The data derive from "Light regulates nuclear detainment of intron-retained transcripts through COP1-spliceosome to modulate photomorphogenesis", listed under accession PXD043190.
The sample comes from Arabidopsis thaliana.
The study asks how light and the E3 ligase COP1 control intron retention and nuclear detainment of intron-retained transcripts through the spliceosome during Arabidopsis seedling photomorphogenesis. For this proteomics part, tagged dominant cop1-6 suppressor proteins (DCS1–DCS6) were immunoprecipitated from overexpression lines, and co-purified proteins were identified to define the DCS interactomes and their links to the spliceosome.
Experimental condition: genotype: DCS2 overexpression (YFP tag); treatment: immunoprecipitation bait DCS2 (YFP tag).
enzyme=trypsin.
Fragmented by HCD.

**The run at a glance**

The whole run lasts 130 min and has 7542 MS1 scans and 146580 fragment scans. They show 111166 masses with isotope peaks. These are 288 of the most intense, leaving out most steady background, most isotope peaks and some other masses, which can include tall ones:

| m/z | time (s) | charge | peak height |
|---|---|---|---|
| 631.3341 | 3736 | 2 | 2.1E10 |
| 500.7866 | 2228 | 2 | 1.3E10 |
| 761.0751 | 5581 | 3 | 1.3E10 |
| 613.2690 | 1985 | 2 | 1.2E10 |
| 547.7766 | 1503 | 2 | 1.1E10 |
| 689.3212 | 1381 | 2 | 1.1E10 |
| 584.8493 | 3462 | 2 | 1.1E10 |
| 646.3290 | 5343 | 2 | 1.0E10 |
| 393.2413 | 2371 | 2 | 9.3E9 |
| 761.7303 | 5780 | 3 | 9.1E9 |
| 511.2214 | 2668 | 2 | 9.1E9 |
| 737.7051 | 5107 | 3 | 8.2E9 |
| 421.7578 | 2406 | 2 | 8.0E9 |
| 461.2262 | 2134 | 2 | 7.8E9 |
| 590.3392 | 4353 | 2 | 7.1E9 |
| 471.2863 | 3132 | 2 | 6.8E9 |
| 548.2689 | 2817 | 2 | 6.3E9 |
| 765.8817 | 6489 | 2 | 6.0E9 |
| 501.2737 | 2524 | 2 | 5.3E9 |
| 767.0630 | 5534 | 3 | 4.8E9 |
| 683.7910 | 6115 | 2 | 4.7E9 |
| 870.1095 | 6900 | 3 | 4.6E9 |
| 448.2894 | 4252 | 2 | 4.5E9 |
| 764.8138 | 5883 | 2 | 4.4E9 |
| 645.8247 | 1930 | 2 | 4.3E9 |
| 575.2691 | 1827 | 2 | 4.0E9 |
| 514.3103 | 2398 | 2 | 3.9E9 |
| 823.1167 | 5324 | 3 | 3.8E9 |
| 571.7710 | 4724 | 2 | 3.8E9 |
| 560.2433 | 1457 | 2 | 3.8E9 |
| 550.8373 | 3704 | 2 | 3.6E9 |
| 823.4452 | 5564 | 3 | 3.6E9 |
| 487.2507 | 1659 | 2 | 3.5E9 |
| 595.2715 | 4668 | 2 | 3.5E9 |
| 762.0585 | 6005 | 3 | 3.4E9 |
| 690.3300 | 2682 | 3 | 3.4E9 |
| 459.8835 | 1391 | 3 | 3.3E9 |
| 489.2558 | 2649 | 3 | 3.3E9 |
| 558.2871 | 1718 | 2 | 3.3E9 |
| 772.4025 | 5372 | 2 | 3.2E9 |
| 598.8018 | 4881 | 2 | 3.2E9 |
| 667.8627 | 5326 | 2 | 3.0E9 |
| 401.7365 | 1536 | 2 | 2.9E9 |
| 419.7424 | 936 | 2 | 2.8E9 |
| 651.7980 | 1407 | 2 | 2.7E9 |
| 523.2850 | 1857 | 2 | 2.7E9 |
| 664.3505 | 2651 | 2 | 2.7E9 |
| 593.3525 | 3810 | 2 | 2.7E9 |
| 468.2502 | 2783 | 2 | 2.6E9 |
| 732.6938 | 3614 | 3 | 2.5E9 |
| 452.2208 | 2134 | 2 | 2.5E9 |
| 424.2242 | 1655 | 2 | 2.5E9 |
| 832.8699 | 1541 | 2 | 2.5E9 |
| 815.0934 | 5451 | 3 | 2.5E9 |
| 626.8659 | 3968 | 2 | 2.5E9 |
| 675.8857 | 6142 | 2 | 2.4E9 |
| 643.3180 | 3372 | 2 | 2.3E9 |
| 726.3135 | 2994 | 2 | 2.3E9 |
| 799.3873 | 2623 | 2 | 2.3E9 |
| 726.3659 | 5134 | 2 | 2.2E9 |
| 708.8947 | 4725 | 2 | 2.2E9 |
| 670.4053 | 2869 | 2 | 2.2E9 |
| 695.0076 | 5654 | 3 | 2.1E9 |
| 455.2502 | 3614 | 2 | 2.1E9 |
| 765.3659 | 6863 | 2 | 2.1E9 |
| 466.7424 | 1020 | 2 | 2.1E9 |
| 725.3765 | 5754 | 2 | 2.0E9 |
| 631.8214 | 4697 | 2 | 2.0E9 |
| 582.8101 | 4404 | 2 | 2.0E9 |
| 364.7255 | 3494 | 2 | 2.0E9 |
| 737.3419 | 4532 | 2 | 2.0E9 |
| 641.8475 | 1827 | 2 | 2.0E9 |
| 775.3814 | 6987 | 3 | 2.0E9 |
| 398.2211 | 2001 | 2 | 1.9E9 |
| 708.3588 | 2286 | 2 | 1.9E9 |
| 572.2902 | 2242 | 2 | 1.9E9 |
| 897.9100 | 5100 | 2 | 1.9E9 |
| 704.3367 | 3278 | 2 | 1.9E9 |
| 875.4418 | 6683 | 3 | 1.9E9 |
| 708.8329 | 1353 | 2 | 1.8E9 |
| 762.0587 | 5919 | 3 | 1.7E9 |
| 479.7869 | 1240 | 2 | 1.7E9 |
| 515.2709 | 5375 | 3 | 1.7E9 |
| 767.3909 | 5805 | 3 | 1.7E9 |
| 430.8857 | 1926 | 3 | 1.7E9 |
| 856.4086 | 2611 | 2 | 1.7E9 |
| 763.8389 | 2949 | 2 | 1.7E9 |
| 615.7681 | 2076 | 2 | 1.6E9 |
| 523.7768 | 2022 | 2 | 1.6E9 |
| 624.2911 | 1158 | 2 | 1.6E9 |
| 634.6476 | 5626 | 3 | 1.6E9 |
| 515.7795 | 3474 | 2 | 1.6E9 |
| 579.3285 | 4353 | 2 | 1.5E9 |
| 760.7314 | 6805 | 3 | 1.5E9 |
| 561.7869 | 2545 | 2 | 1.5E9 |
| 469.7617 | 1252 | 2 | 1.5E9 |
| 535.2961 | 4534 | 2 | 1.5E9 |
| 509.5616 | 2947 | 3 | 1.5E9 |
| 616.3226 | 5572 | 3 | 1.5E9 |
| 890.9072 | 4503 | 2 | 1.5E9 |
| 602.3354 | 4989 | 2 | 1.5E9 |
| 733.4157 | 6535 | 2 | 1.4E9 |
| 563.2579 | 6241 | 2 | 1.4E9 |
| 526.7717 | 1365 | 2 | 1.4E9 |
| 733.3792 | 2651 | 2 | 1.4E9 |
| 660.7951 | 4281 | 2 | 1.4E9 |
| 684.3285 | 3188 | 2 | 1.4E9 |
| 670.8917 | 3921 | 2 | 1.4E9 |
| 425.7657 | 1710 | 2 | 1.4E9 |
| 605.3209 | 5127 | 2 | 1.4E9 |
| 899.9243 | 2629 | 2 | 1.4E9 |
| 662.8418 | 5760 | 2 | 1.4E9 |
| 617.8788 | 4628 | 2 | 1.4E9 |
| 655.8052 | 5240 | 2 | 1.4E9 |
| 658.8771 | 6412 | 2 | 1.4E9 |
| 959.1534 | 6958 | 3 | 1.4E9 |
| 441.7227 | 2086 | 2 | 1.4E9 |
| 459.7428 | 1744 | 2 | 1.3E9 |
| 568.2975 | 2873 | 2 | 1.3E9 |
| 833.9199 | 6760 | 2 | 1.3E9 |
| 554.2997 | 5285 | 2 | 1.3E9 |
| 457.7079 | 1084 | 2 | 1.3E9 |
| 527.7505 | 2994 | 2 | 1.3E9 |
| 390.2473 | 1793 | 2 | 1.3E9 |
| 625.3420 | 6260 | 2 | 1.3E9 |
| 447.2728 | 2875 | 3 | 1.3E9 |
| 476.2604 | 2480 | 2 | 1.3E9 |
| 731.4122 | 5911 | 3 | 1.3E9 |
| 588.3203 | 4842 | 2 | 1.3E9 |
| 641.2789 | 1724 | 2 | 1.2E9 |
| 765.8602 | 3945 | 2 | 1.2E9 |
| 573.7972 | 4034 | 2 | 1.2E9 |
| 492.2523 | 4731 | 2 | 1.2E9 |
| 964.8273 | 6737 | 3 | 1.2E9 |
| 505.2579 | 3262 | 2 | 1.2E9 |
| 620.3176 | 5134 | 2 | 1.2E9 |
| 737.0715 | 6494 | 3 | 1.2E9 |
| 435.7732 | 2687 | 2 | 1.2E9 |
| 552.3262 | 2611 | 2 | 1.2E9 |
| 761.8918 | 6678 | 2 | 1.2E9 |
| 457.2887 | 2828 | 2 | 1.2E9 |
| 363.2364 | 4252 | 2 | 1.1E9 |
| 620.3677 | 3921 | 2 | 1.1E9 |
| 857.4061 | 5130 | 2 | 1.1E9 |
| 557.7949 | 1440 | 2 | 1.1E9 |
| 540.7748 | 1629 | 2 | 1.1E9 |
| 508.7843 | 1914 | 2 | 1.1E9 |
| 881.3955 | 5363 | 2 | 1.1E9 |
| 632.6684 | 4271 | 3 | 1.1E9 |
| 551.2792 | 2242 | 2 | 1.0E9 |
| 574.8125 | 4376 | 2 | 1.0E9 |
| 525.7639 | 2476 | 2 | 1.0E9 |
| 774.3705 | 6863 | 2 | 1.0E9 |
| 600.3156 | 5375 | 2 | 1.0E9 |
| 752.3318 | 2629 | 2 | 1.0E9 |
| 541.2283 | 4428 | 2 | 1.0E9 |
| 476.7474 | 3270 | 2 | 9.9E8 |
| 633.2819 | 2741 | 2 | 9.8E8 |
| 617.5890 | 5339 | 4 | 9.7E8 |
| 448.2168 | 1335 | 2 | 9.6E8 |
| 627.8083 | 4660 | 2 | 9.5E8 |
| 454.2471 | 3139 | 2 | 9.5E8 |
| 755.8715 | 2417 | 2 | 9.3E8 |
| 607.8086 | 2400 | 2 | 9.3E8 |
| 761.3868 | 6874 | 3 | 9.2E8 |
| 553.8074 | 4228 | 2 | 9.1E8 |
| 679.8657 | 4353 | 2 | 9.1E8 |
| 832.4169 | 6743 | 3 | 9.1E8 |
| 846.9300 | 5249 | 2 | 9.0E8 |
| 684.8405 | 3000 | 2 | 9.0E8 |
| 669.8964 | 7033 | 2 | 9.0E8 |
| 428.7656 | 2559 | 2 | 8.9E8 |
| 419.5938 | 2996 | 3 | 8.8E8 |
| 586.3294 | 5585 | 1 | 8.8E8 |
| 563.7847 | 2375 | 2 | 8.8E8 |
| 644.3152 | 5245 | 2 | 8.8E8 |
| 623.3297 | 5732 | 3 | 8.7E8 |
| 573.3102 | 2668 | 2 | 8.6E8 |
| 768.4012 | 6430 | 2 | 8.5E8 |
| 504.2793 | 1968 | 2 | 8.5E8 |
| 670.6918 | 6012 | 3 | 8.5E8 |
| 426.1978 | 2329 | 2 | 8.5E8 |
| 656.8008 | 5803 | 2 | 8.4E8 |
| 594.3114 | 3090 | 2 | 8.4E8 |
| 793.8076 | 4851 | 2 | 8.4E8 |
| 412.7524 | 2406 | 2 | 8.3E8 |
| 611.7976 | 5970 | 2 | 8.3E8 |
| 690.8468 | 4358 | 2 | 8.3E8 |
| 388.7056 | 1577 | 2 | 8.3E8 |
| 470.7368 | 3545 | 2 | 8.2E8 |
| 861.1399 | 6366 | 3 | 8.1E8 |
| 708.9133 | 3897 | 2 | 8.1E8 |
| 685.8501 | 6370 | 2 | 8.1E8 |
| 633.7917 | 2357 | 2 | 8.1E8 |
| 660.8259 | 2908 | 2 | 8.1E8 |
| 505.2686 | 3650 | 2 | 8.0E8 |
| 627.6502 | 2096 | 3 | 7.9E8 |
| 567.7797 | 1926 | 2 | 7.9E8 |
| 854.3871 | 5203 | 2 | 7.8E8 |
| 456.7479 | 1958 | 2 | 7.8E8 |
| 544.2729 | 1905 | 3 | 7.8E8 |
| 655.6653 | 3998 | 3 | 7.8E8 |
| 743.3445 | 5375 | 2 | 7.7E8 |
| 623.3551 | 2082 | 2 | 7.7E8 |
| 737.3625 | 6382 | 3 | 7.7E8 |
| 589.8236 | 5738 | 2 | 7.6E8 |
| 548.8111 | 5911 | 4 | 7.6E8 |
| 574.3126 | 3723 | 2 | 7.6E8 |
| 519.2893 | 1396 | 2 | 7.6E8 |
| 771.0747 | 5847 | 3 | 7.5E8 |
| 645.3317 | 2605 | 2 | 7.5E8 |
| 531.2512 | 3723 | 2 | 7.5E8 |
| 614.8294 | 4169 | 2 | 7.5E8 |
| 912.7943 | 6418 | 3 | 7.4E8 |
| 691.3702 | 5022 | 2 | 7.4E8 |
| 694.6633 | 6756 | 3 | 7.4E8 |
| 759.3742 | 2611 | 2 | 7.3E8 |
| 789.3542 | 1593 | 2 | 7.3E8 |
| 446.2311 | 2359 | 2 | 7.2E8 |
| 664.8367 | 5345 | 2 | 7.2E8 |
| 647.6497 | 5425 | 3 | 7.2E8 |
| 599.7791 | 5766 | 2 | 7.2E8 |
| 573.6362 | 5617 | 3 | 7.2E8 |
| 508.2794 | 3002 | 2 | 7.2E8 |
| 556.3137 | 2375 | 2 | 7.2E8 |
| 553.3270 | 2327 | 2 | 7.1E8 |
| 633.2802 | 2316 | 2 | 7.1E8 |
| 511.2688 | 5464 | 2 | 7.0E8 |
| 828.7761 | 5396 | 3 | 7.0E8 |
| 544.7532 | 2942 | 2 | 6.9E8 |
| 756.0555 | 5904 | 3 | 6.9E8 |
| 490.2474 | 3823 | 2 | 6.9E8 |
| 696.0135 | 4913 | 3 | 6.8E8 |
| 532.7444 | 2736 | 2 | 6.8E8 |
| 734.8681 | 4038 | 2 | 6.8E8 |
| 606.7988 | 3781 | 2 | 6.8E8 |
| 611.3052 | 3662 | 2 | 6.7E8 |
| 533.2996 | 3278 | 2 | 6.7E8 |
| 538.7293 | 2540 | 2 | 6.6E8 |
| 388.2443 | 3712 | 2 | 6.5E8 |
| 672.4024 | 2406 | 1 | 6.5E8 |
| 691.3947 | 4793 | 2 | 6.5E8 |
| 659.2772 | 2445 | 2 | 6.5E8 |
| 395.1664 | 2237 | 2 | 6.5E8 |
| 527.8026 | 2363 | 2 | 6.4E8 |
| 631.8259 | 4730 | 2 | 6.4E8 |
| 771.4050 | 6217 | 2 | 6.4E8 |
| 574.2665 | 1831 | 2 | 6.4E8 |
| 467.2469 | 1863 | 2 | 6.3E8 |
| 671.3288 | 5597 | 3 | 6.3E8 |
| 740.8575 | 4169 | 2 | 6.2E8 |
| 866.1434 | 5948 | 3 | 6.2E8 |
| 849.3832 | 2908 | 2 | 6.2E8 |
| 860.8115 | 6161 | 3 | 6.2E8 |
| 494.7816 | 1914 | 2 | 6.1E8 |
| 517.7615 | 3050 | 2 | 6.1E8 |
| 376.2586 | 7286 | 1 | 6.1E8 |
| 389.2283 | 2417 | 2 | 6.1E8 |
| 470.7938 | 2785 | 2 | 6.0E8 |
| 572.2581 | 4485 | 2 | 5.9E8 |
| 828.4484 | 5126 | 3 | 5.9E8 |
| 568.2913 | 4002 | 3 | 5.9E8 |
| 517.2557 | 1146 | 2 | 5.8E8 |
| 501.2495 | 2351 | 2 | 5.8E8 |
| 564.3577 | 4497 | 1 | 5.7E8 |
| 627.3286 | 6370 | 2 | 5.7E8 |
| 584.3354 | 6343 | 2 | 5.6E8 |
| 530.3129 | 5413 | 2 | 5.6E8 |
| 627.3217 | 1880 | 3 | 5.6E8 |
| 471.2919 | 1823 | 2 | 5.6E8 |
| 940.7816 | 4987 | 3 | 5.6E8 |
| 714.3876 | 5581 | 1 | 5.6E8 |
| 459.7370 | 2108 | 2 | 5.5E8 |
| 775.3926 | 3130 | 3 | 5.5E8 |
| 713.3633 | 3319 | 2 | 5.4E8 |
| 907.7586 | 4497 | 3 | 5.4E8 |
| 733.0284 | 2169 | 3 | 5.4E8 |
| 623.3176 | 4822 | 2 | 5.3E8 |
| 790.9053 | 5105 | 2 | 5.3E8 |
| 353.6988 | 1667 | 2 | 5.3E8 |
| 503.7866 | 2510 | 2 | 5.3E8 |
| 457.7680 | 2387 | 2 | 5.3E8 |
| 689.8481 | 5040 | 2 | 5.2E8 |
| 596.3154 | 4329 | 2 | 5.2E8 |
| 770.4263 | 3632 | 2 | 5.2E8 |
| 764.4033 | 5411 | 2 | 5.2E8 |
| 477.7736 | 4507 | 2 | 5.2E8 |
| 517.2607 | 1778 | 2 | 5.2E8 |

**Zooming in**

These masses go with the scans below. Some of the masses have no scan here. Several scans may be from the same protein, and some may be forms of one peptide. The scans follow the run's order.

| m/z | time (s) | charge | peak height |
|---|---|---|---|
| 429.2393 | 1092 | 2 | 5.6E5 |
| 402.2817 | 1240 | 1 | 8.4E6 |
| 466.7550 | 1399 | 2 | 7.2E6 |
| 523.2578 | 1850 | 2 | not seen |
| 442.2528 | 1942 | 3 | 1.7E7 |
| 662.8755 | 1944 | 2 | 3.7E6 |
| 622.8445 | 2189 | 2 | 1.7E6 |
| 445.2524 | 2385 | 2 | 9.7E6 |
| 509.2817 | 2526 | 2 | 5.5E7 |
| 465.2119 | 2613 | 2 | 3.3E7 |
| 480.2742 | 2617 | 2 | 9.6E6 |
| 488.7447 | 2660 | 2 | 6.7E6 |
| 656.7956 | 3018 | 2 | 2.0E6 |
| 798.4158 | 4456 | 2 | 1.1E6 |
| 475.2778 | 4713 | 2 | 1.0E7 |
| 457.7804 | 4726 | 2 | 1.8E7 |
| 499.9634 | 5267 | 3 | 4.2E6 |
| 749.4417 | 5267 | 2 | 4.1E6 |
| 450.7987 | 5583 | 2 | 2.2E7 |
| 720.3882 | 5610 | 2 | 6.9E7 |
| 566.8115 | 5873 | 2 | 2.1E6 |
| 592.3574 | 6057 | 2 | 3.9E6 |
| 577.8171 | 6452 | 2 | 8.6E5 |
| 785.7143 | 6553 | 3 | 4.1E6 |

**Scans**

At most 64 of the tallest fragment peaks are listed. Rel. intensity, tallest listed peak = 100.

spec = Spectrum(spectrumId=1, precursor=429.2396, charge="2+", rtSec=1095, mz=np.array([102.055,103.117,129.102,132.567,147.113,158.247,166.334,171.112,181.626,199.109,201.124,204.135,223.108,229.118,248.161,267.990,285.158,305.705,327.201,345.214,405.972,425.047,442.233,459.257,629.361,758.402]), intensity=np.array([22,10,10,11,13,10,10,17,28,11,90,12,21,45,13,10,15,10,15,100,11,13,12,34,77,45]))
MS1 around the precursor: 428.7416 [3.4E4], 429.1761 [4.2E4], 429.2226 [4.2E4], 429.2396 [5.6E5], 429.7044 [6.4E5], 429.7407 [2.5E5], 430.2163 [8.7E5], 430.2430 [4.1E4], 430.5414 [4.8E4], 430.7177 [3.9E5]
Ranking:
  VEAVNPTK | high
Interpreted peaks: Imm-E = 102.055, y1-H2O = 129.102, y1 = 147.113, int(AV) = 171.112, int(PT) = 199.109, a2 = 201.124, b2 = 229.118, y2 = 248.161, int(AVN) = 285.158, y3-H2O = 327.201, y3 = 345.214, y4-NH3 = 442.233, y4 = 459.257, y6 = 629.361, y7 = 758.402

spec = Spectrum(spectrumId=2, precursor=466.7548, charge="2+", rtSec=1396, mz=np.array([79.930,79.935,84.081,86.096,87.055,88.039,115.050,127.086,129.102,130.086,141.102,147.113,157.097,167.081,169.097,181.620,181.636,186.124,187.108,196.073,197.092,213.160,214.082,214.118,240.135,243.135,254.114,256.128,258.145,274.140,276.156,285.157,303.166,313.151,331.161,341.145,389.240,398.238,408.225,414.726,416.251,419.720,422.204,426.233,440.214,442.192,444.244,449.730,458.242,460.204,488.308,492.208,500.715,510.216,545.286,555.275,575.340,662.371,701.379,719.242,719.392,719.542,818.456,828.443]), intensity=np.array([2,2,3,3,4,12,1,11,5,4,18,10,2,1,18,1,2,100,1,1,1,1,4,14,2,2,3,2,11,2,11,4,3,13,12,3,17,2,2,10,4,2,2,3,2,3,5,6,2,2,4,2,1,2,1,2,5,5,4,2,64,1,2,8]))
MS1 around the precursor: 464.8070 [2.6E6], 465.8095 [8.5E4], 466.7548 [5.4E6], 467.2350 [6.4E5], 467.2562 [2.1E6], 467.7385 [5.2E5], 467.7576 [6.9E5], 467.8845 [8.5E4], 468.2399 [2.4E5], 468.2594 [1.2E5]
Ranking:
  NVGSSVIEK | high
Interpreted peaks: Imm-K-NH3 = 84.081, Imm-L/I = 86.096, a1 = 87.055, y1-H2O = 129.102, y1-NH3 = 130.086, y1 = 147.113, int(VG) = 157.097, int(SV-H2O) = 169.097, a2 = 186.124, int(SV) = 187.108, b2-NH3 = 197.092, int(VI) = 213.160, b2 = 214.118, int(IE) = 243.135, b3-NH3 = 254.114, int(SSV-H2O) = 256.128, y2-H2O = 258.145, int(SSV) = 274.140, y2 = 276.156, int(VGSS) = 331.161, b4-NH3 = 341.145, y3 = 389.240, prec-NH3++ = 458.242, y4 = 488.308, y5 = 575.340, y6 = 662.371, y7-H2O = 701.379, y7 = 719.392, y8 = 818.456

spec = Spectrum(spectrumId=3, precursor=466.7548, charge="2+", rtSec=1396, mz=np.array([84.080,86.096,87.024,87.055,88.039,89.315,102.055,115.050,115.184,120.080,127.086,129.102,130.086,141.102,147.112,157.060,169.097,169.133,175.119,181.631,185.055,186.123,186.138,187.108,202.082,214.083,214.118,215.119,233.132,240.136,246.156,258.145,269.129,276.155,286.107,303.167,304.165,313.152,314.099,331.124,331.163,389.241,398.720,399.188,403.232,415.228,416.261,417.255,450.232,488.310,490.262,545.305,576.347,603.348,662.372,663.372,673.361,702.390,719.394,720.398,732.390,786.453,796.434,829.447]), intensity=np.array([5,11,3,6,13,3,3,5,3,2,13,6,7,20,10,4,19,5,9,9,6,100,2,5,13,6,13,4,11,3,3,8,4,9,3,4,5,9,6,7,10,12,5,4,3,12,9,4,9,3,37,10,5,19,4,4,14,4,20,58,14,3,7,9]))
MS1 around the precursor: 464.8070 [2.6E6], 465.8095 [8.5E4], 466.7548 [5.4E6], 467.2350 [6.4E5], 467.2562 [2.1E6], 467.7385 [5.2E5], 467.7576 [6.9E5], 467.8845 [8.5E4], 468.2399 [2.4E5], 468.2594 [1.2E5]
The same precursor as scan 2 and at about the same time. The peaks in common include scan 2's b2, y1, y2, y3, y4, y6 and y7.
Ranking:
  NVGSSVIEK | high
Interpreted peaks: Imm-K-NH3 = 84.080, Imm-L/I = 86.096, a1 = 87.055, Imm-E = 102.055, y1-H2O = 129.102, y1-NH3 = 130.086, y1 = 147.112, a2 = 186.123, b2 = 214.118, y2-H2O = 258.145, y2 = 276.155, int(VGSS) = 331.163, y3 = 389.241, y4 = 488.310, y6 = 662.372, y7 = 719.394

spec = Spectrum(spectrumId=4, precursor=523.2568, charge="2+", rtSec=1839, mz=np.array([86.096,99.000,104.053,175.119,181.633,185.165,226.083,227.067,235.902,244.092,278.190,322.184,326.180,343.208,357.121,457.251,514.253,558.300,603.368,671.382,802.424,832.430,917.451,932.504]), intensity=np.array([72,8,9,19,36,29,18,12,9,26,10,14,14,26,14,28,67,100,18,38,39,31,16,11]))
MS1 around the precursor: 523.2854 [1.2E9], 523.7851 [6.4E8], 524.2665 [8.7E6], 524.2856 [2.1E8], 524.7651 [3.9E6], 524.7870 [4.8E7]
Ranking:
  QDMITNPAR | high
Interpreted peaks: Imm-L/I = 86.096, Imm-M = 104.053, y1 = 175.119, b2-H2O = 226.083, b2-NH3 = 227.067, b2 = 244.092, y3-NH3 = 326.180, y3 = 343.208, b3-H2O = 357.121, y4 = 457.251, prec-H2O++ = 514.253, y5 = 558.300, y6 = 671.382, y7 = 802.424, y8 = 917.451

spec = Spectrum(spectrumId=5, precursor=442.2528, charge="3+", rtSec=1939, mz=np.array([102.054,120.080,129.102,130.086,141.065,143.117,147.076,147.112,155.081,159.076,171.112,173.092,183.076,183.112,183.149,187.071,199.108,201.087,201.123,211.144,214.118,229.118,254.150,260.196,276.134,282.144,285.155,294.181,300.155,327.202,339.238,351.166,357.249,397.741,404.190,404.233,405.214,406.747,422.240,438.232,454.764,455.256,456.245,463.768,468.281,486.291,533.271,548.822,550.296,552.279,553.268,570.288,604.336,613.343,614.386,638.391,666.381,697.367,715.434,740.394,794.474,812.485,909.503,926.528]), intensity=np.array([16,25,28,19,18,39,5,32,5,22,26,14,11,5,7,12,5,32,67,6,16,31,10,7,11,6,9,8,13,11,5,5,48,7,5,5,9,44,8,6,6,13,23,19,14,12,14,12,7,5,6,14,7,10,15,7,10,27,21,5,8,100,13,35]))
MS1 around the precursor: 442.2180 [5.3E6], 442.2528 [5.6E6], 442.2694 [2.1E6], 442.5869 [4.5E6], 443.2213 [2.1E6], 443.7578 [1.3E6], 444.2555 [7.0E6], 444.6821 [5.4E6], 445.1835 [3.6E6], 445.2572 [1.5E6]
Relative to scan 1, this peptide measures about 467.27 Da heavier. Recurring here: that scan's b2 and y1. Moved by the same mass: that scan's y2 to 715.434 (y6 here), y3 to 812.485 (y7 here), y4 to 926.528 (y8 here).
Ranking:
  VEAVNPTKEPLK | high
Interpreted peaks: Imm-E = 102.054, y1-H2O = 129.102, y1-NH3 = 130.086, int(AV-CO) = 143.117, y1 = 147.112, int(AV) = 171.112, int(EA-CO) = 173.092, int(EA-H2O) = 183.076, int(PL-CO) = 183.149, int(PT) = 199.108, int(EA) = 201.087, a2 = 201.123, int(PL) = 211.144, int(VN) = 214.118, b2 = 229.118, y2 = 260.196, b3-H2O = 282.144, int(AVN) = 285.155, b3 = 300.155, int(PTK) = 327.202, y3-H2O = 339.238, y3 = 357.249, y7-H2O++ = 397.741, y7++ = 406.747, y8-H2O++ = 454.764, y8-NH3++ = 455.256, int(PTKE) = 456.245, y8++ = 463.768, y4-H2O = 468.281, y4 = 486.291, y10++ = 548.822, y11-H2O++ = 604.336, y11++ = 613.343, y5 = 614.386, int(PTKEPL) = 666.381, y6 = 715.434, y7-H2O = 794.474, y7 = 812.485, y8-NH3 = 909.503, y8 = 926.528

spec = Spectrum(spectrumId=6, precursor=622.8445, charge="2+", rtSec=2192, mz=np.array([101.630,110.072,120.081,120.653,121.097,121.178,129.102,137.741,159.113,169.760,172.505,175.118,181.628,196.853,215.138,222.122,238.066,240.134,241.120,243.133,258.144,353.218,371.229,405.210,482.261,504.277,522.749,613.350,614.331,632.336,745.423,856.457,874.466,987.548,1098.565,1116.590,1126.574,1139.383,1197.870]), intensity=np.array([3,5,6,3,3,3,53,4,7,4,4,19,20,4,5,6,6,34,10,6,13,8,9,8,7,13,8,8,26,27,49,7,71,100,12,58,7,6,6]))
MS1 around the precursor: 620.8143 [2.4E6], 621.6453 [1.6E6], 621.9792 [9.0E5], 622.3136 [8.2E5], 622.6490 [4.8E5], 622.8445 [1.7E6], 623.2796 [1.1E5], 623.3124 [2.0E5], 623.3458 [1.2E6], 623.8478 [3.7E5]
Ranking:
  KEIELQVTER | high
Interpreted peaks: y1 = 175.118, int(EI-CO) = 215.138, b2-H2O = 240.134, b2-NH3 = 241.120, int(EI) = 243.133, b2 = 258.144, b3-H2O = 353.218, b3 = 371.229, y3 = 405.210, b4-H2O = 482.261, y4 = 504.277, b5 = 613.350, prec-NH3++ = 614.331, y5 = 632.336, y6 = 745.423, y7-H2O = 856.457, y7 = 874.466, y8 = 987.548, y9 = 1116.590

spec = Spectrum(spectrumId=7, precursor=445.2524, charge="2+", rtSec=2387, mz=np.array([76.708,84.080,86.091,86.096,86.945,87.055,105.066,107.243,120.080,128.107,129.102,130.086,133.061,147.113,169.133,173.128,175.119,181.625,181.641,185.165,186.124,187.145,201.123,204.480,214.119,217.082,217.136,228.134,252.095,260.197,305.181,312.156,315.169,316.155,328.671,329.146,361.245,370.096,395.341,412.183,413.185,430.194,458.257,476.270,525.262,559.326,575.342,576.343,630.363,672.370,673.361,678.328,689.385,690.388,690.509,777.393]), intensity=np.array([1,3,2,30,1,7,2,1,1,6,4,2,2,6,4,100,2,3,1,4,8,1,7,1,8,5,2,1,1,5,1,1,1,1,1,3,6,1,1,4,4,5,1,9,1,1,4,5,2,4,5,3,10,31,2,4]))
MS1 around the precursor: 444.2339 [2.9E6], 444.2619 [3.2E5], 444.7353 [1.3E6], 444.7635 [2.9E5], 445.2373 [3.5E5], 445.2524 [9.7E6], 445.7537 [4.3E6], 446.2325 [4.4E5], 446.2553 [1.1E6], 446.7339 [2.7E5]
Ranking:
  SINVDTLK | high
Interpreted peaks: Imm-K-NH3 = 84.080, Imm-L/I = 86.096, Imm-N = 87.055, y1-H2O = 129.102, y1-NH3 = 130.086, y1 = 147.113, a2 = 173.128, int(NV-CO) = 186.124, b2 = 201.123, int(NV) = 214.119, int(DT) = 217.082, int(IN) = 228.134, y2 = 260.197, b3 = 315.169, int(NVD) = 329.146, y3 = 361.245, int(NVDT) = 430.194, y4-H2O = 458.257, y4 = 476.270, y5 = 575.342, y6 = 689.385

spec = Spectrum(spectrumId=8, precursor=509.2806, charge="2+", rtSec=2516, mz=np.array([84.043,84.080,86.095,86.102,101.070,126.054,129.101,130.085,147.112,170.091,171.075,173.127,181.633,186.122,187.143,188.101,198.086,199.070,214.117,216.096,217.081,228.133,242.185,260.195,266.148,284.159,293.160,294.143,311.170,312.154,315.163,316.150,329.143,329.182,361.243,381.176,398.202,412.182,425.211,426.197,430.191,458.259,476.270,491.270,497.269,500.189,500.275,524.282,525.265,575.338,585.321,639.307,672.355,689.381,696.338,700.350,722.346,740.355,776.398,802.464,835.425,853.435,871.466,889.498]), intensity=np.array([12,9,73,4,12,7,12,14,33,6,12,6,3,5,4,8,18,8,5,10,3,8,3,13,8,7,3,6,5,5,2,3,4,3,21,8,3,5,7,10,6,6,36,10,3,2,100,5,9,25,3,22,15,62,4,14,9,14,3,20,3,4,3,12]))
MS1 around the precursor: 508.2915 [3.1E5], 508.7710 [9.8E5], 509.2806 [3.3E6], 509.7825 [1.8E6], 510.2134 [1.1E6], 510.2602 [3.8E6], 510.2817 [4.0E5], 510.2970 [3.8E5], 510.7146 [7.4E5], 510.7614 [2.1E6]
Against scan 7, the neutral mass is about 128.06 Da heavier. Recurring here: scan 7's y1, y2, y3, y4, y5 and y6. Moved by the same mass: that scan's b2 to 329.182 (b3 here).
Ranking:
  QSINVDTLK | high
Interpreted peaks: Imm-Q-NH3 = 84.043, Imm-K-NH3 = 84.080, Imm-L/I = 86.095, a1 = 101.070, y1-H2O = 129.101, y1-NH3 = 130.085, y1 = 147.112, int(NV-CO) = 186.122, a2 = 188.101, b2-H2O = 198.086, b2-NH3 = 199.070, int(NV) = 214.117, b2 = 216.096, int(DT) = 217.081, int(IN) = 228.133, y2-H2O = 242.185, y2 = 260.195, b3-H2O = 311.170, b3-NH3 = 312.154, int(SIN) = 315.163, int(VDT) = 316.150, int(NVD) = 329.143, b3 = 329.182, y3 = 361.243, b4-H2O = 425.211, b4-NH3 = 426.197, int(NVDT) = 430.191, y4-H2O = 458.259, y4 = 476.270, prec-H2O++ = 500.275, b5-H2O = 524.282, b5-NH3 = 525.265, y5 = 575.338, b6-H2O = 639.307, y6-NH3 = 672.355, y6 = 689.381, b7-H2O = 740.355, y7 = 802.464, b8-H2O = 853.435, y8 = 889.498

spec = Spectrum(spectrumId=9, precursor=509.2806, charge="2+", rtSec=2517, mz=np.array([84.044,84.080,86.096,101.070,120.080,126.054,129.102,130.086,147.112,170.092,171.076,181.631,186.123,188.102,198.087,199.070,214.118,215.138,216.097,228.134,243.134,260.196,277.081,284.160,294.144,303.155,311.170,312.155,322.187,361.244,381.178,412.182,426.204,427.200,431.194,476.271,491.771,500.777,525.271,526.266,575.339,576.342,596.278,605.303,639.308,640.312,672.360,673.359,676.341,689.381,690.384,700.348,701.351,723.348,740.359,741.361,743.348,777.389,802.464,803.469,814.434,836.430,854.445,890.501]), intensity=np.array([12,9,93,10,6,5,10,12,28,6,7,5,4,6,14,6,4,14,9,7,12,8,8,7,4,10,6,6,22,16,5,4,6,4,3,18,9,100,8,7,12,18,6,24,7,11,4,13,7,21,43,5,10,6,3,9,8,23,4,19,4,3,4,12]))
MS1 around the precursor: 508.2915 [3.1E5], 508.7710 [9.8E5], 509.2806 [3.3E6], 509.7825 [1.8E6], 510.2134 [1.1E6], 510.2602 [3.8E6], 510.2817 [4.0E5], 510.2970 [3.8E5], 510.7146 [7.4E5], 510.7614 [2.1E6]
The same precursor as scan 8 and at about the same time. Shared peaks include scan 8's b2, y1, y2, y3, y4, y5, y6 and y7.
Ranking:
  QSINVDTLK | high
Interpreted peaks: Imm-Q-NH3 = 84.044, Imm-K-NH3 = 84.080, Imm-L/I = 86.096, a1 = 101.070, y1-H2O = 129.102, y1-NH3 = 130.086, y1 = 147.112, int(NV-CO) = 186.123, a2 = 188.102, b2-H2O = 198.087, b2-NH3 = 199.070, int(NV) = 214.118, int(TL) = 215.138, b2 = 216.097, int(IN) = 228.134, y2 = 260.196, b3-H2O = 311.170, b3-NH3 = 312.155, y3 = 361.244, y4 = 476.271, y5 = 575.339, b6-H2O = 639.308, y6-NH3 = 672.360, y6 = 689.381, b7-H2O = 740.359, y7 = 802.464

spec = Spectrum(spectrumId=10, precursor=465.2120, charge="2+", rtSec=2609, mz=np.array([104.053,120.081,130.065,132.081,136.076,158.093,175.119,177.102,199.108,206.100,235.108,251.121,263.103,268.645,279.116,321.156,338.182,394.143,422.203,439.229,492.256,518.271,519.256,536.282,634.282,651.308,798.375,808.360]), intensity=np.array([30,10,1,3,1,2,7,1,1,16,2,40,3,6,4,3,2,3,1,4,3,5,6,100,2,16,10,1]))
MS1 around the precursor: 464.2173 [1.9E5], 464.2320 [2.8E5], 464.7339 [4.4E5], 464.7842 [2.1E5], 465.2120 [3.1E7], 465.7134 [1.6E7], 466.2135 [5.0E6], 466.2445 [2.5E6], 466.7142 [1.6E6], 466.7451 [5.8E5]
Ranking:
  MFDPTYR | high
Interpreted peaks: Imm-M = 104.053, Imm-F = 120.081, Imm-Y = 136.076, y1-NH3 = 158.093, y1 = 175.119, int(PT) = 199.108, int(FD-CO) = 235.108, a2 = 251.121, int(FD) = 263.103, y4++ = 268.645, b2 = 279.116, y2-NH3 = 321.156, y2 = 338.182, b3 = 394.143, y3-NH3 = 422.203, y3 = 439.229, y4-H2O = 518.271, y4-NH3 = 519.256, y4 = 536.282, y5-NH3 = 634.282, y5 = 651.308, y6 = 798.375

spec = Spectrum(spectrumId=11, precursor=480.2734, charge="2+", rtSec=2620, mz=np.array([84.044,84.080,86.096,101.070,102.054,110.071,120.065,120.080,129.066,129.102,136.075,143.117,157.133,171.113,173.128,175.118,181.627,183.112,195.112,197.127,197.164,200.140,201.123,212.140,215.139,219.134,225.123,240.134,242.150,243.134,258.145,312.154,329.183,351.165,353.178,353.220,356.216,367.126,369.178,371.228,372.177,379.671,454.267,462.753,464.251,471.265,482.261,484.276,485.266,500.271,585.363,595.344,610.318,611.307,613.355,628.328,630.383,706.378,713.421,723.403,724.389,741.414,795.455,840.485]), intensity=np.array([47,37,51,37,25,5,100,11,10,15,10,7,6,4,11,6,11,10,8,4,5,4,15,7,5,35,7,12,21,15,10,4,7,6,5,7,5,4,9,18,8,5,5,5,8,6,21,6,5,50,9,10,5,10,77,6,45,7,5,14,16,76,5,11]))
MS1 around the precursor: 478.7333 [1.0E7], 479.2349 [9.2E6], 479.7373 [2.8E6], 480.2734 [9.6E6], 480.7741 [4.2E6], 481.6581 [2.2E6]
Compared with scan 6, the neutral mass is about 285.14 Da lighter. Shared peaks include that scan's b2, b3 and b5. Moved by the same mass: scan 6's y3 to 120.065 (y1 here), y4 to 219.134 (y2 here).
Ranking:
  KEIELQVT | high
Interpreted peaks: Imm-E-H2O = 84.044, Imm-K-NH3 = 84.080, Imm-L/I = 86.096, Imm-Q = 101.070, y1-H2O = 102.054, y1 = 120.065, y2-H2O = 201.123, int(EI-CO) = 215.139, y2 = 219.134, int(EI-H2O) = 225.123, b2-H2O = 240.134, int(LQ) = 242.150, int(EI) = 243.134, b2 = 258.145, y3-H2O = 329.183, b3-H2O = 353.220, int(IEL) = 356.216, b3 = 371.228, int(EIE) = 372.177, prec-H2O++ = 471.265, b4-H2O = 482.261, int(IELQ) = 484.276, b4 = 500.271, a5 = 585.363, b5-H2O = 595.344, b5 = 613.355, a6 = 713.421, b6-H2O = 723.403, b6-NH3 = 724.389, b6 = 741.414, b7 = 840.485

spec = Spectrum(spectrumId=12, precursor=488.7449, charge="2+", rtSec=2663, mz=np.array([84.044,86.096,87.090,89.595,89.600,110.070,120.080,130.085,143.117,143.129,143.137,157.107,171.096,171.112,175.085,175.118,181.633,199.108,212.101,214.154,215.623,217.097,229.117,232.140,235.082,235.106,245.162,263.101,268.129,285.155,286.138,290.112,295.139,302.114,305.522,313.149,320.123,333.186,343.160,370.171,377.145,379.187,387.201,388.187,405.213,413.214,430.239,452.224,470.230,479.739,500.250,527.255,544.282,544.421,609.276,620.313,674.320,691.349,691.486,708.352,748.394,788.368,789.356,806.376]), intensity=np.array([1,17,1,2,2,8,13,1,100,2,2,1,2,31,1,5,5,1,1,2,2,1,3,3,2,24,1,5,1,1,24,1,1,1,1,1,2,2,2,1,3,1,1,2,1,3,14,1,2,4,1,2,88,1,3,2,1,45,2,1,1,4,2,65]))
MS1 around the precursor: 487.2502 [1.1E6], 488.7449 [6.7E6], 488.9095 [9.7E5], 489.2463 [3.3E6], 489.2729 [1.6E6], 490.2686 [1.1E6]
Ranking:
  GIDFGGPTGR | high
Interpreted peaks: Imm-L/I = 86.096, Imm-F = 120.080, a2 = 143.117, y1-H2O = 157.107, b2 = 171.112, y1 = 175.118, int(PT) = 199.108, int(GGP) = 212.101, int(ID) = 229.117, y2 = 232.140, int(DF-CO) = 235.106, int(DF) = 263.101, b3-H2O = 268.129, b3 = 286.138, int(GGPT) = 313.149, int(DFG) = 320.123, y3 = 333.186, int(DFGG) = 377.145, y4-NH3 = 413.214, y4 = 430.239, y5-NH3 = 470.230, prec-H2O++ = 479.739, y6-NH3 = 527.255, y6 = 544.282, y7-NH3 = 674.320, y7 = 691.349, y8-H2O = 788.368, y8-NH3 = 789.356, y8 = 806.376

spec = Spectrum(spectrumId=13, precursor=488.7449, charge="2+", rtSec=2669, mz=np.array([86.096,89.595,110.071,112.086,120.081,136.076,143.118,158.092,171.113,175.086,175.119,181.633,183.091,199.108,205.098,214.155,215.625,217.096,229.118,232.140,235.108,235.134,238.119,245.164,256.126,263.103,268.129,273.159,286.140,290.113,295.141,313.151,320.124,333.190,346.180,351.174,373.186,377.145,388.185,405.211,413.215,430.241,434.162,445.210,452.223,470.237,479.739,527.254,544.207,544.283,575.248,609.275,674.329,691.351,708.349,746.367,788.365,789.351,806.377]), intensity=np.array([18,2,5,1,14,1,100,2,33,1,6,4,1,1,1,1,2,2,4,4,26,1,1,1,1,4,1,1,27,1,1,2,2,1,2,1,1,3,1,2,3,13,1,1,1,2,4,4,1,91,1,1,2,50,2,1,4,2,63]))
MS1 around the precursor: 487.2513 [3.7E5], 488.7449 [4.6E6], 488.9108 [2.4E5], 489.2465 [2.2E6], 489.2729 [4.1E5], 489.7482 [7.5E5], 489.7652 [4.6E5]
The same precursor as scan 12 and at about the same time. Shared peaks include scan 12's b3, y1, y2, y3, y4, y6, y7 and y8.
Ranking:
  GIDFGGPTGR | high
Interpreted peaks: Imm-L/I = 86.096, Imm-R-NH3 = 112.086, Imm-F = 120.081, a2 = 143.118, y1-NH3 = 158.092, b2 = 171.113, y1 = 175.119, int(PT) = 199.108, int(FG) = 205.098, int(ID) = 229.118, y2 = 232.140, int(DF-CO) = 235.108, int(DF) = 263.103, b3-H2O = 268.129, b3 = 286.140, int(GGPT) = 313.151, int(DFG) = 320.124, y3 = 333.190, y7++ = 346.180, int(DFGG) = 377.145, y4-NH3 = 413.215, y4 = 430.241, y5-NH3 = 470.237, prec-H2O++ = 479.739, y6-NH3 = 527.254, y6 = 544.283, y7-NH3 = 674.329, y7 = 691.351, y8-H2O = 788.365, y8-NH3 = 789.351, y8 = 806.377

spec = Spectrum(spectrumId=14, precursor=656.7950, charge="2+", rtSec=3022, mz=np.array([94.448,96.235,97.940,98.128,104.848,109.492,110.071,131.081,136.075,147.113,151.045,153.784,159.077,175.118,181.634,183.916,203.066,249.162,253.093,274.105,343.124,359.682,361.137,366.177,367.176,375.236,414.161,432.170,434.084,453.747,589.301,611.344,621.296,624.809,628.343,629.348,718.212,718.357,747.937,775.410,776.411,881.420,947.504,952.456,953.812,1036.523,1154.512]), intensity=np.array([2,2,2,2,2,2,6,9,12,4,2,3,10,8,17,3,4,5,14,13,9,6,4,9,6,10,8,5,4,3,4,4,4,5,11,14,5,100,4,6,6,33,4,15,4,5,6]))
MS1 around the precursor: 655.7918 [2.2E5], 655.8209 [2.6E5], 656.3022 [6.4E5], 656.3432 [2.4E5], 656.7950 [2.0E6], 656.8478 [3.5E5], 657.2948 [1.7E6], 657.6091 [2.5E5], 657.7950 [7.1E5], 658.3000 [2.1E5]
Ranking:
  SASDAYPMDISR | high
Interpreted peaks: a2 = 131.081, Imm-Y = 136.075, b2 = 159.077, y1 = 175.118, int(SD) = 203.066, int(ASD) = 274.105, b4-H2O = 343.124, y6++ = 359.682, b4 = 361.137, y3 = 375.236, b5-H2O = 414.161, b5 = 432.170, y5 = 621.296, y6 = 718.357, y7 = 881.420, y8 = 952.456, y10 = 1154.512

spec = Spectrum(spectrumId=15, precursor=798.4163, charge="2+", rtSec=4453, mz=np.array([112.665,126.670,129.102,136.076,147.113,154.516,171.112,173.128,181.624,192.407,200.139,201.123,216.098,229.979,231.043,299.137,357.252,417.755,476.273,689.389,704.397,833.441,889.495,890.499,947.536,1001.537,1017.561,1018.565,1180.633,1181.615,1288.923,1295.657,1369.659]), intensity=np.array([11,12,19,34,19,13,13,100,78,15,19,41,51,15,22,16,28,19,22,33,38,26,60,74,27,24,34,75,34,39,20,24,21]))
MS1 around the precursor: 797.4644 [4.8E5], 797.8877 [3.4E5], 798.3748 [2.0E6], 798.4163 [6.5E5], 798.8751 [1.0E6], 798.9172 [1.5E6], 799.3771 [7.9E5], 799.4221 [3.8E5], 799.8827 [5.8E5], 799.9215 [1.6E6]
Compared with scan 8, this peptide measures about 578.27 Da heavier. Shared peaks include that scan's y1, y4, y6 and y8.
Ranking:
  SITNYQSINVDTLK | high
Interpreted peaks: y1-H2O = 129.102, Imm-Y = 136.076, y1 = 147.113, a2 = 173.128, b2 = 201.123, y4 = 476.273, y6 = 689.389, y8 = 889.495, y9 = 1017.561, y10 = 1180.633

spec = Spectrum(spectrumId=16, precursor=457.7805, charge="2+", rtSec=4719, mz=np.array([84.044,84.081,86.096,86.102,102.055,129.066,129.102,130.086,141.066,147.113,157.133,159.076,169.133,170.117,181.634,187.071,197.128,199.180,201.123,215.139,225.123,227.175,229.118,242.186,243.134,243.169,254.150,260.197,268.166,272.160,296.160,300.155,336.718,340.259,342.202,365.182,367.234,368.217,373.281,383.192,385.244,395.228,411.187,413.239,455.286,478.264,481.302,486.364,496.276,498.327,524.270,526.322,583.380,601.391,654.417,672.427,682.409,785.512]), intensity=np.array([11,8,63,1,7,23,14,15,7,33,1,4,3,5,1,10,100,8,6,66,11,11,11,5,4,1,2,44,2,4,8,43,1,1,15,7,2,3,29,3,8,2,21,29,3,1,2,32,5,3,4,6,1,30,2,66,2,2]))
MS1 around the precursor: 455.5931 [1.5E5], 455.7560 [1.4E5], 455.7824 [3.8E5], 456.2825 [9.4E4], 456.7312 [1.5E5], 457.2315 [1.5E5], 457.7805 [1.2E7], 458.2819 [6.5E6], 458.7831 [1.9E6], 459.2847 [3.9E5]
Ranking:
  EIADILLK | high
Interpreted peaks: Imm-E-H2O = 84.044, Imm-K-NH3 = 84.081, Imm-L/I = 86.096, a1 = 102.055, y1-H2O = 129.102, y1-NH3 = 130.086, y1 = 147.113, int(AD-CO) = 159.076, int(AD) = 187.071, int(IL-CO) = 199.180, int(DI-CO) = 201.123, a2 = 215.139, b2-H2O = 225.123, int(IL) = 227.175, int(DI) = 229.118, y2-H2O = 242.186, b2 = 243.134, y2-NH3 = 243.169, y2 = 260.197, b3-H2O = 296.160, int(IAD) = 300.155, y6++ = 336.718, int(ILL) = 340.259, int(DIL) = 342.202, y3 = 373.281, b4-H2O = 411.187, int(IADI) = 413.239, int(DILL) = 455.286, y4 = 486.364, b5-H2O = 524.270, y5-H2O = 583.380, y5 = 601.391, y6-H2O = 654.417, y6 = 672.427, y7 = 785.512

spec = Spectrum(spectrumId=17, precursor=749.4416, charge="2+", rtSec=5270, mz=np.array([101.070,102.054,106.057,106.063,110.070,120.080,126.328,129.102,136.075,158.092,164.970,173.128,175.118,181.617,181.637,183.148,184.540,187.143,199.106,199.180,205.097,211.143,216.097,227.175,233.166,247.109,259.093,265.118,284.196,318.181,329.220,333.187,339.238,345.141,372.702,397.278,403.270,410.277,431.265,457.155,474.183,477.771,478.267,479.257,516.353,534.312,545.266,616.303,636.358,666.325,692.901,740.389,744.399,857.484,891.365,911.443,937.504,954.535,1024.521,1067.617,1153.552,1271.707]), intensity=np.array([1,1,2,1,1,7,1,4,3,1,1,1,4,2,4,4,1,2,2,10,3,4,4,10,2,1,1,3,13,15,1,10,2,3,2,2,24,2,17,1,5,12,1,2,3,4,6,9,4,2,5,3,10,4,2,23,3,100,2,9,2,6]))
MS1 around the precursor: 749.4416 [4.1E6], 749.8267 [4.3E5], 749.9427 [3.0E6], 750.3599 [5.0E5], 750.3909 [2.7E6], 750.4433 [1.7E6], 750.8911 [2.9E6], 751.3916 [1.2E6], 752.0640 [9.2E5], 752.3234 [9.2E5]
Ranking:
  ILGFIPIKAPDSAR | high
Interpreted peaks: Imm-F = 120.080, y1-NH3 = 158.092, y1 = 175.118, int(IP-CO) = 183.148, a2 = 199.180, int(GF) = 205.097, int(IP) = 211.143, b2 = 227.175, b3 = 284.196, int(LGF) = 318.181, y3 = 333.187, int(PIK) = 339.238, y7++ = 372.702, a4 = 403.270, int(PIKA) = 410.277, b4 = 431.265, y9++ = 477.771, y10++ = 534.312, y5 = 545.266, y6 = 616.303, y12++ = 636.358, y13++ = 692.901, y7 = 744.399, y8 = 857.484, y9-NH3 = 937.504, y9 = 954.535, y10 = 1067.617, y12 = 1271.707

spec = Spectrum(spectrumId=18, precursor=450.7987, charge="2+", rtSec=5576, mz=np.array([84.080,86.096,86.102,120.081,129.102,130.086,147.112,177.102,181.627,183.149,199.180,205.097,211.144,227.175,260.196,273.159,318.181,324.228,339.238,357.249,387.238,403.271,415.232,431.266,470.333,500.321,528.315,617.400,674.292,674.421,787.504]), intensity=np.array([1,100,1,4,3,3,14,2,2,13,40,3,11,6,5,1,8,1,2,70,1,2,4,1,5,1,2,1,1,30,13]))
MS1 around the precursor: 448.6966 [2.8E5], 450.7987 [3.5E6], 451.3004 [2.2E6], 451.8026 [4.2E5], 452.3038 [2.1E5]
Relative to scan 17, the neutral mass is about 597.29 Da lighter. The peaks in common include scan 17's b2 and b4. Shifted by that mass: scan 17's y7 to 147.112 (y1 here), y8 to 260.196 (y2 here), y9 to 357.249 (y3 here), y10 to 470.333 (y4 here), y12 to 674.421 (y6 here).
Ranking:
  ILGFIPIK | high
Interpreted peaks: Imm-K-NH3 = 84.080, Imm-L/I = 86.096, Imm-F = 120.081, y1-H2O = 129.102, y1-NH3 = 130.086, y1 = 147.112, int(GF-CO) = 177.102, int(IP-CO) = 183.149, a2 = 199.180, int(GF) = 205.097, int(IP) = 211.144, b2 = 227.175, y2 = 260.196, int(LGF) = 318.181, int(IPI) = 324.228, y3-H2O = 339.238, y3 = 357.249, a4 = 403.271, int(GFIP) = 415.232, b4 = 431.266, y4 = 470.333, y5 = 617.400, y6 = 674.421, y7 = 787.504

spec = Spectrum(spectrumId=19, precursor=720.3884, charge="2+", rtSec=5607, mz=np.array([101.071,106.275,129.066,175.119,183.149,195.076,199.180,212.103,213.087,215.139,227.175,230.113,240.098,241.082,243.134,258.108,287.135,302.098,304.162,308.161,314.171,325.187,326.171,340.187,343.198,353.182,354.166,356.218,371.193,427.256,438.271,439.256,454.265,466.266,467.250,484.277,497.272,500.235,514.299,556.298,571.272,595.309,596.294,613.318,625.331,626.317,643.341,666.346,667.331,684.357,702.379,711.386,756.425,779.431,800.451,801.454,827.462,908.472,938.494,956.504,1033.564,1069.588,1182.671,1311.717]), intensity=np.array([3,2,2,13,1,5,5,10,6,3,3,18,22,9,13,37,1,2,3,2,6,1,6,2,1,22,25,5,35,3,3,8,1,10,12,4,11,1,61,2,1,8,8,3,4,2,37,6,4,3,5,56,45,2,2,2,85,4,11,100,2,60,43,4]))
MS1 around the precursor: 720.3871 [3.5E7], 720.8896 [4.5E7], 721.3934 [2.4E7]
Ranking:
  QELLEAIEPLER | high
Interpreted peaks: a1 = 101.071, y1 = 175.119, int(LL-CO) = 199.180, int(EL-CO) = 215.139, int(LL) = 227.175, a2 = 230.113, b2-H2O = 240.098, b2-NH3 = 241.082, int(EL) = 243.134, b2 = 258.108, y2-NH3 = 287.135, y2 = 304.162, int(LEA) = 314.171, int(IEP) = 340.187, a3 = 343.198, b3-H2O = 353.182, b3-NH3 = 354.166, int(ELL) = 356.218, b3 = 371.193, int(LLEA) = 427.256, b4-H2O = 466.266, b4-NH3 = 467.250, b4 = 484.277, y4-NH3 = 497.272, y4 = 514.299, b5-H2O = 595.309, b5-NH3 = 596.294, b5 = 613.318, y5-H2O = 625.331, y5-NH3 = 626.317, y5 = 643.341, b6-H2O = 666.346, b6-NH3 = 667.331, b6 = 684.357, prec-H2O++ = 711.386, y6 = 756.425, b7-H2O = 779.431, y7 = 827.462, b8-H2O = 908.472, y8-H2O = 938.494, y8 = 956.504, y9 = 1069.588, y10 = 1182.671, y11 = 1311.717

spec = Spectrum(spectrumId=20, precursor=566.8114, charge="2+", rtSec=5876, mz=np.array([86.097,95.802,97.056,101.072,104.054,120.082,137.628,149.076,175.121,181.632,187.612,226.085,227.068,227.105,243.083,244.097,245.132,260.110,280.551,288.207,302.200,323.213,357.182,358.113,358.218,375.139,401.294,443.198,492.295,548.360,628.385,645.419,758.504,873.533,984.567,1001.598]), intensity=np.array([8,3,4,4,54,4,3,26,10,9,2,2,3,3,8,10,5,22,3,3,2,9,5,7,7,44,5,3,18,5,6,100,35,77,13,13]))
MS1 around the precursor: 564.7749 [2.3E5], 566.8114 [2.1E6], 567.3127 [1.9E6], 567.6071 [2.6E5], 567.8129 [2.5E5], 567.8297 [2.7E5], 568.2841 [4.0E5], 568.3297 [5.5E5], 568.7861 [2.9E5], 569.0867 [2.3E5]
Ranking:
  MQDLPFLLR | high
Interpreted peaks: Imm-L/I = 86.097, Imm-Q = 101.072, Imm-M = 104.054, Imm-F = 120.082, y1 = 175.121, b2-NH3 = 243.083, int(QD) = 244.097, int(PF) = 245.132, b2 = 260.110, y2 = 288.207, y5++ = 323.213, int(QDL) = 357.182, b3-NH3 = 358.113, int(LPF) = 358.218, b3 = 375.139, y3 = 401.294, y8-H2O++ = 492.295, y4 = 548.360, y5 = 645.419, y6 = 758.504, y7 = 873.533, y8-NH3 = 984.567, y8 = 1001.598

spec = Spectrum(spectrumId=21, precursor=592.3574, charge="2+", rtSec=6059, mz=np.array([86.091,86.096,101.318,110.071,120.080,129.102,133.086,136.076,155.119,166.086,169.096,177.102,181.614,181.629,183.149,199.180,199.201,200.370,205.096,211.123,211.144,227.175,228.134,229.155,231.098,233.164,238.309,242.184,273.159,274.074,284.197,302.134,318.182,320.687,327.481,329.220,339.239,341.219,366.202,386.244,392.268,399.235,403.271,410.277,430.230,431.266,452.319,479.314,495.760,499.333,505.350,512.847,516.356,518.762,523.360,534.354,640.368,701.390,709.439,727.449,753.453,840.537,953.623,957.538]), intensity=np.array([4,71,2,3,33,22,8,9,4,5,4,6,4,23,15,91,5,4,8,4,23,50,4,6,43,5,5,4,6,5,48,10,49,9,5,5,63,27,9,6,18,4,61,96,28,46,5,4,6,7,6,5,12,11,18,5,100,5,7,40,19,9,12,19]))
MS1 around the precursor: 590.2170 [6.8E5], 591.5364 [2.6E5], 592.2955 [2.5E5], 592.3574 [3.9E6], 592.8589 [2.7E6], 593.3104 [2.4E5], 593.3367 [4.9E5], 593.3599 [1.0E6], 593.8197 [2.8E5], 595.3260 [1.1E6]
Against scan 18, the neutral mass is about 283.12 Da heavier. Recurring here: that scan's b2 and b4. Shifted by that mass: that scan's y1 to 430.230 (y4 here), y3 to 640.368 (y6 here), y4 to 753.453 (y7 here), y6 to 957.538 (y9 here).
Ranking:
  ILGFIPIKAPD | high
Interpreted peaks: Imm-L/I = 86.096, Imm-F = 120.080, int(AP) = 169.096, int(GF-CO) = 177.102, int(IP-CO) = 183.149, a2 = 199.180, int(GF) = 205.096, int(IP) = 211.144, b2 = 227.175, y2 = 231.098, b3 = 284.197, y3 = 302.134, int(LGF) = 318.182, y6++ = 320.687, int(PIK) = 339.239, a4 = 403.271, int(PIKA) = 410.277, y4 = 430.230, b4 = 431.266, y6 = 640.368, y7 = 753.453, b9 = 953.623, y9 = 957.538

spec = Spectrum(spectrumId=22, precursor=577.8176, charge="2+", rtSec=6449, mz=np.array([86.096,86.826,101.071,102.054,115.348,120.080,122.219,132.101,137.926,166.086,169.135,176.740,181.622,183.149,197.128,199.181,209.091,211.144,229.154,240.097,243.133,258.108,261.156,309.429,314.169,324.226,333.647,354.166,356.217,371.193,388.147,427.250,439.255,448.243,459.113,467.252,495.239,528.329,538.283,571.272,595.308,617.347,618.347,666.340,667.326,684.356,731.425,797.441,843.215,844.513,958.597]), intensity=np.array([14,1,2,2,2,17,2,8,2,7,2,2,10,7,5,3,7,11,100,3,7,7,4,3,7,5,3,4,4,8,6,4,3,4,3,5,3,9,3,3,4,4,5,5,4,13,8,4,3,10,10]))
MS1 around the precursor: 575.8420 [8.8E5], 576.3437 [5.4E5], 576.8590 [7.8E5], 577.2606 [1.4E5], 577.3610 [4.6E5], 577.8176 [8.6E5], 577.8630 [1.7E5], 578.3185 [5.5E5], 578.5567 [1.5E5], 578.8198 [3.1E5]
Relative to scan 19, this peptide measures about 285.14 Da lighter. The peaks in common include scan 19's b2, b3 and b6. Moved by the same mass: scan 19's y4 to 229.154 (y2 here).
Ranking:
  QELLEAIEPL | high
Interpreted peaks: Imm-L/I = 86.096, a1 = 101.071, Imm-E = 102.054, y1 = 132.101, y2-H2O = 211.144, y2 = 229.154, b2-H2O = 240.097, int(EL) = 243.133, b2 = 258.108, int(LEA) = 314.169, b3-NH3 = 354.166, int(ELL) = 356.217, b3 = 371.193, b4-NH3 = 467.252, b5-H2O = 595.308, b6-H2O = 666.340, b6-NH3 = 667.326, b6 = 684.356, b7 = 797.441

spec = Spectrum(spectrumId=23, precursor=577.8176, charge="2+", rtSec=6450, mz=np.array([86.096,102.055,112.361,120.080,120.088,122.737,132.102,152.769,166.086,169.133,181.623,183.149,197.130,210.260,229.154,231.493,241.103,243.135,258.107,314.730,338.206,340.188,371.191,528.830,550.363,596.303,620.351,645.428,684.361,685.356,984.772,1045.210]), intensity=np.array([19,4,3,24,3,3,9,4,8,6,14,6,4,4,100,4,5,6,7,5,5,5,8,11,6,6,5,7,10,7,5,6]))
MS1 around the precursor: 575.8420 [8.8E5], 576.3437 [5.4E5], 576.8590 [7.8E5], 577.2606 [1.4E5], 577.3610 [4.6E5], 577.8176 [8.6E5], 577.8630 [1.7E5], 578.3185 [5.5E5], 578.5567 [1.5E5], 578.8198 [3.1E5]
Same precursor as scan 22 and at about the same time. The peaks in common include scan 22's b2, b3, b6, y1 and y2.
Ranking:
  QELLEAIEPL | high
Interpreted peaks: Imm-L/I = 86.096, Imm-E = 102.055, y1 = 132.102, y2 = 229.154, int(EL) = 243.135, b2 = 258.107, y3-H2O = 340.188, b3 = 371.191, b6 = 684.361

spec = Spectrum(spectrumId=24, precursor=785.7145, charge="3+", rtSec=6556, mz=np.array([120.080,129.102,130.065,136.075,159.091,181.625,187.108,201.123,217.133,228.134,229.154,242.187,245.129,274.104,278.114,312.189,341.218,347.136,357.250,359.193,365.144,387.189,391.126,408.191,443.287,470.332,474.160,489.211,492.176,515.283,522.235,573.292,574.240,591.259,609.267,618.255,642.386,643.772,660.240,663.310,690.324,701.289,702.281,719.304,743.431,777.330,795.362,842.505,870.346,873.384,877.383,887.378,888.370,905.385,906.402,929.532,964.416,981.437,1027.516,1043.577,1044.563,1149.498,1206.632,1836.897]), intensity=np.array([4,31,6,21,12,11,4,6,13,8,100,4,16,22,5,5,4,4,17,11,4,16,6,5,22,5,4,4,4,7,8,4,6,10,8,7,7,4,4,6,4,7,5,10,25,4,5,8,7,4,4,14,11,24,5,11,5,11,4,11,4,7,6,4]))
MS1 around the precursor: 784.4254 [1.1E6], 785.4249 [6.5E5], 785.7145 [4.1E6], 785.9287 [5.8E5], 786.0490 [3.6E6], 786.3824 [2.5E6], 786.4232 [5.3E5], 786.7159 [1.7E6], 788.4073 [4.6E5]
Ranking:
  VQNM[Oxidation]ETWPFYNSVTGDIKPL | high
Interpreted peaks: Imm-F = 120.080, Imm-Y = 136.075, Imm-W = 159.091, int(SV) = 187.108, int(VT) = 201.123, int(PF-CO) = 217.133, b2 = 228.134, y2 = 229.154, int(IK) = 242.187, int(PF) = 245.129, int(TGD) = 274.104, int(YN) = 278.114, int(YNS-H2O) = 347.136, y3 = 357.250, int(YNS) = 365.144, int(TGDI) = 387.189, int(NM[Oxidation]E) = 391.126, int(PFY) = 408.191, y4 = 470.332, b4 = 489.211, int(NM[Oxidation]ET) = 492.176, int(PFYN) = 522.235, int(PFYNS) = 609.267, b5 = 618.255, y6 = 642.386, b6-H2O = 701.289, b6-NH3 = 702.281, b6 = 719.304, y7 = 743.431, y8 = 842.505, a7 = 877.383, b7-H2O = 887.378, b7-NH3 = 888.370, b7 = 905.385, y9 = 929.532, y10 = 1043.577, b9 = 1149.498, y11 = 1206.632

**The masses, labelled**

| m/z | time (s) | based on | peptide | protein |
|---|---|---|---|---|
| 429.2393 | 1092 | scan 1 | VEAVNPTK | PAP4 (or a close relative) |
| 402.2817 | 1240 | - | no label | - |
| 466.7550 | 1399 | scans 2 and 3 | NVGSSVIEK | CLPC1 (or a close relative) |
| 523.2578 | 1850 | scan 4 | QDMITNPAR | At1g29670 |
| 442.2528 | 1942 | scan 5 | VEAVNPTKEPLK | PAP4 (or a close relative) |
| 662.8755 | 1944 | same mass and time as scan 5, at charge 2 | VEAVNPTKEPLK | PAP4 (or a close relative) |
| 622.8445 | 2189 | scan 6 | KEIELQVTER | CLPC1 (or a close relative) |
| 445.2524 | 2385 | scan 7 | SINVDTLK | PAP4 |
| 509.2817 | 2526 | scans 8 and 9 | QSINVDTLK | PAP4 |
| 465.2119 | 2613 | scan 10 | MFDPTYR | PAP4 (or a close relative) |
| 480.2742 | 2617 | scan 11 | KEIELQVT | CLPC1 (or a close relative) |
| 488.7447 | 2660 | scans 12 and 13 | GIDFGGPTGR | At1g29670 (or a close relative) |
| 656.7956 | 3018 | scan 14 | SASDAYPMDISR | At1g29670 |
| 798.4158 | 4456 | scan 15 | SITNYQSINVDTLK | PAP4 |
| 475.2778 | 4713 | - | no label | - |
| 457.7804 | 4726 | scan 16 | EIADILLK | CLPC1 |
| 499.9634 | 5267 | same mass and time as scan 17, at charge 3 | ILGFIPIKAPDSAR | PAP4 |
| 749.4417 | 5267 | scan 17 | ILGFIPIKAPDSAR | PAP4 |
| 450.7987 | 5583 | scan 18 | ILGFIPIK | PAP4 |
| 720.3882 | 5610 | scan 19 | QELLEAIEPLER | PAP4 |
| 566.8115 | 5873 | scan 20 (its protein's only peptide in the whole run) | MQDLPFLLR | E3 ubiquitin-protein ligase RNF170-like protein (DUF 1232) (F4I1E4) (rests on one peptide) |
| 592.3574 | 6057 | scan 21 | ILGFIPIKAPD | PAP4 |
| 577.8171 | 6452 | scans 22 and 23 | QELLEAIEPL | PAP4 |
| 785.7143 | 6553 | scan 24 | VQNM[Oxidation]ETWPFYNSVTGDIKPL | PAP4 |

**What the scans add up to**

- Scans 1, 5, 7, 8, 9, 10, 15, 17, 18, 19, 21, 22, 23 and 24: 12 peptides of Probable plastid-lipid-associated protein 4, chloroplastic (PAP4, Q9LU85). These scans cover residues 76-87, 106-117, 146-179, 193-206 and 233-239 of its 242 residues. 3 of the peptides could also come from a close relative.
- Scans 2, 3, 6, 11 and 16: 4 peptides of Chaperone protein ClpC1, chloroplastic (CLPC1, Q9FI56). These scans cover residues 759-767, 824-831 and 840-849 of its 929 residues. 3 of the peptides could also come from a close relative.
- Scans 4, 12, 13 and 14: 3 peptides of GDSL esterase/lipase At1g29670 (At1g29670, Q9C7N4). These scans cover residues 61-70, 280-288 and 348-359 of its 363 residues. 1 of the peptides could also come from a close relative.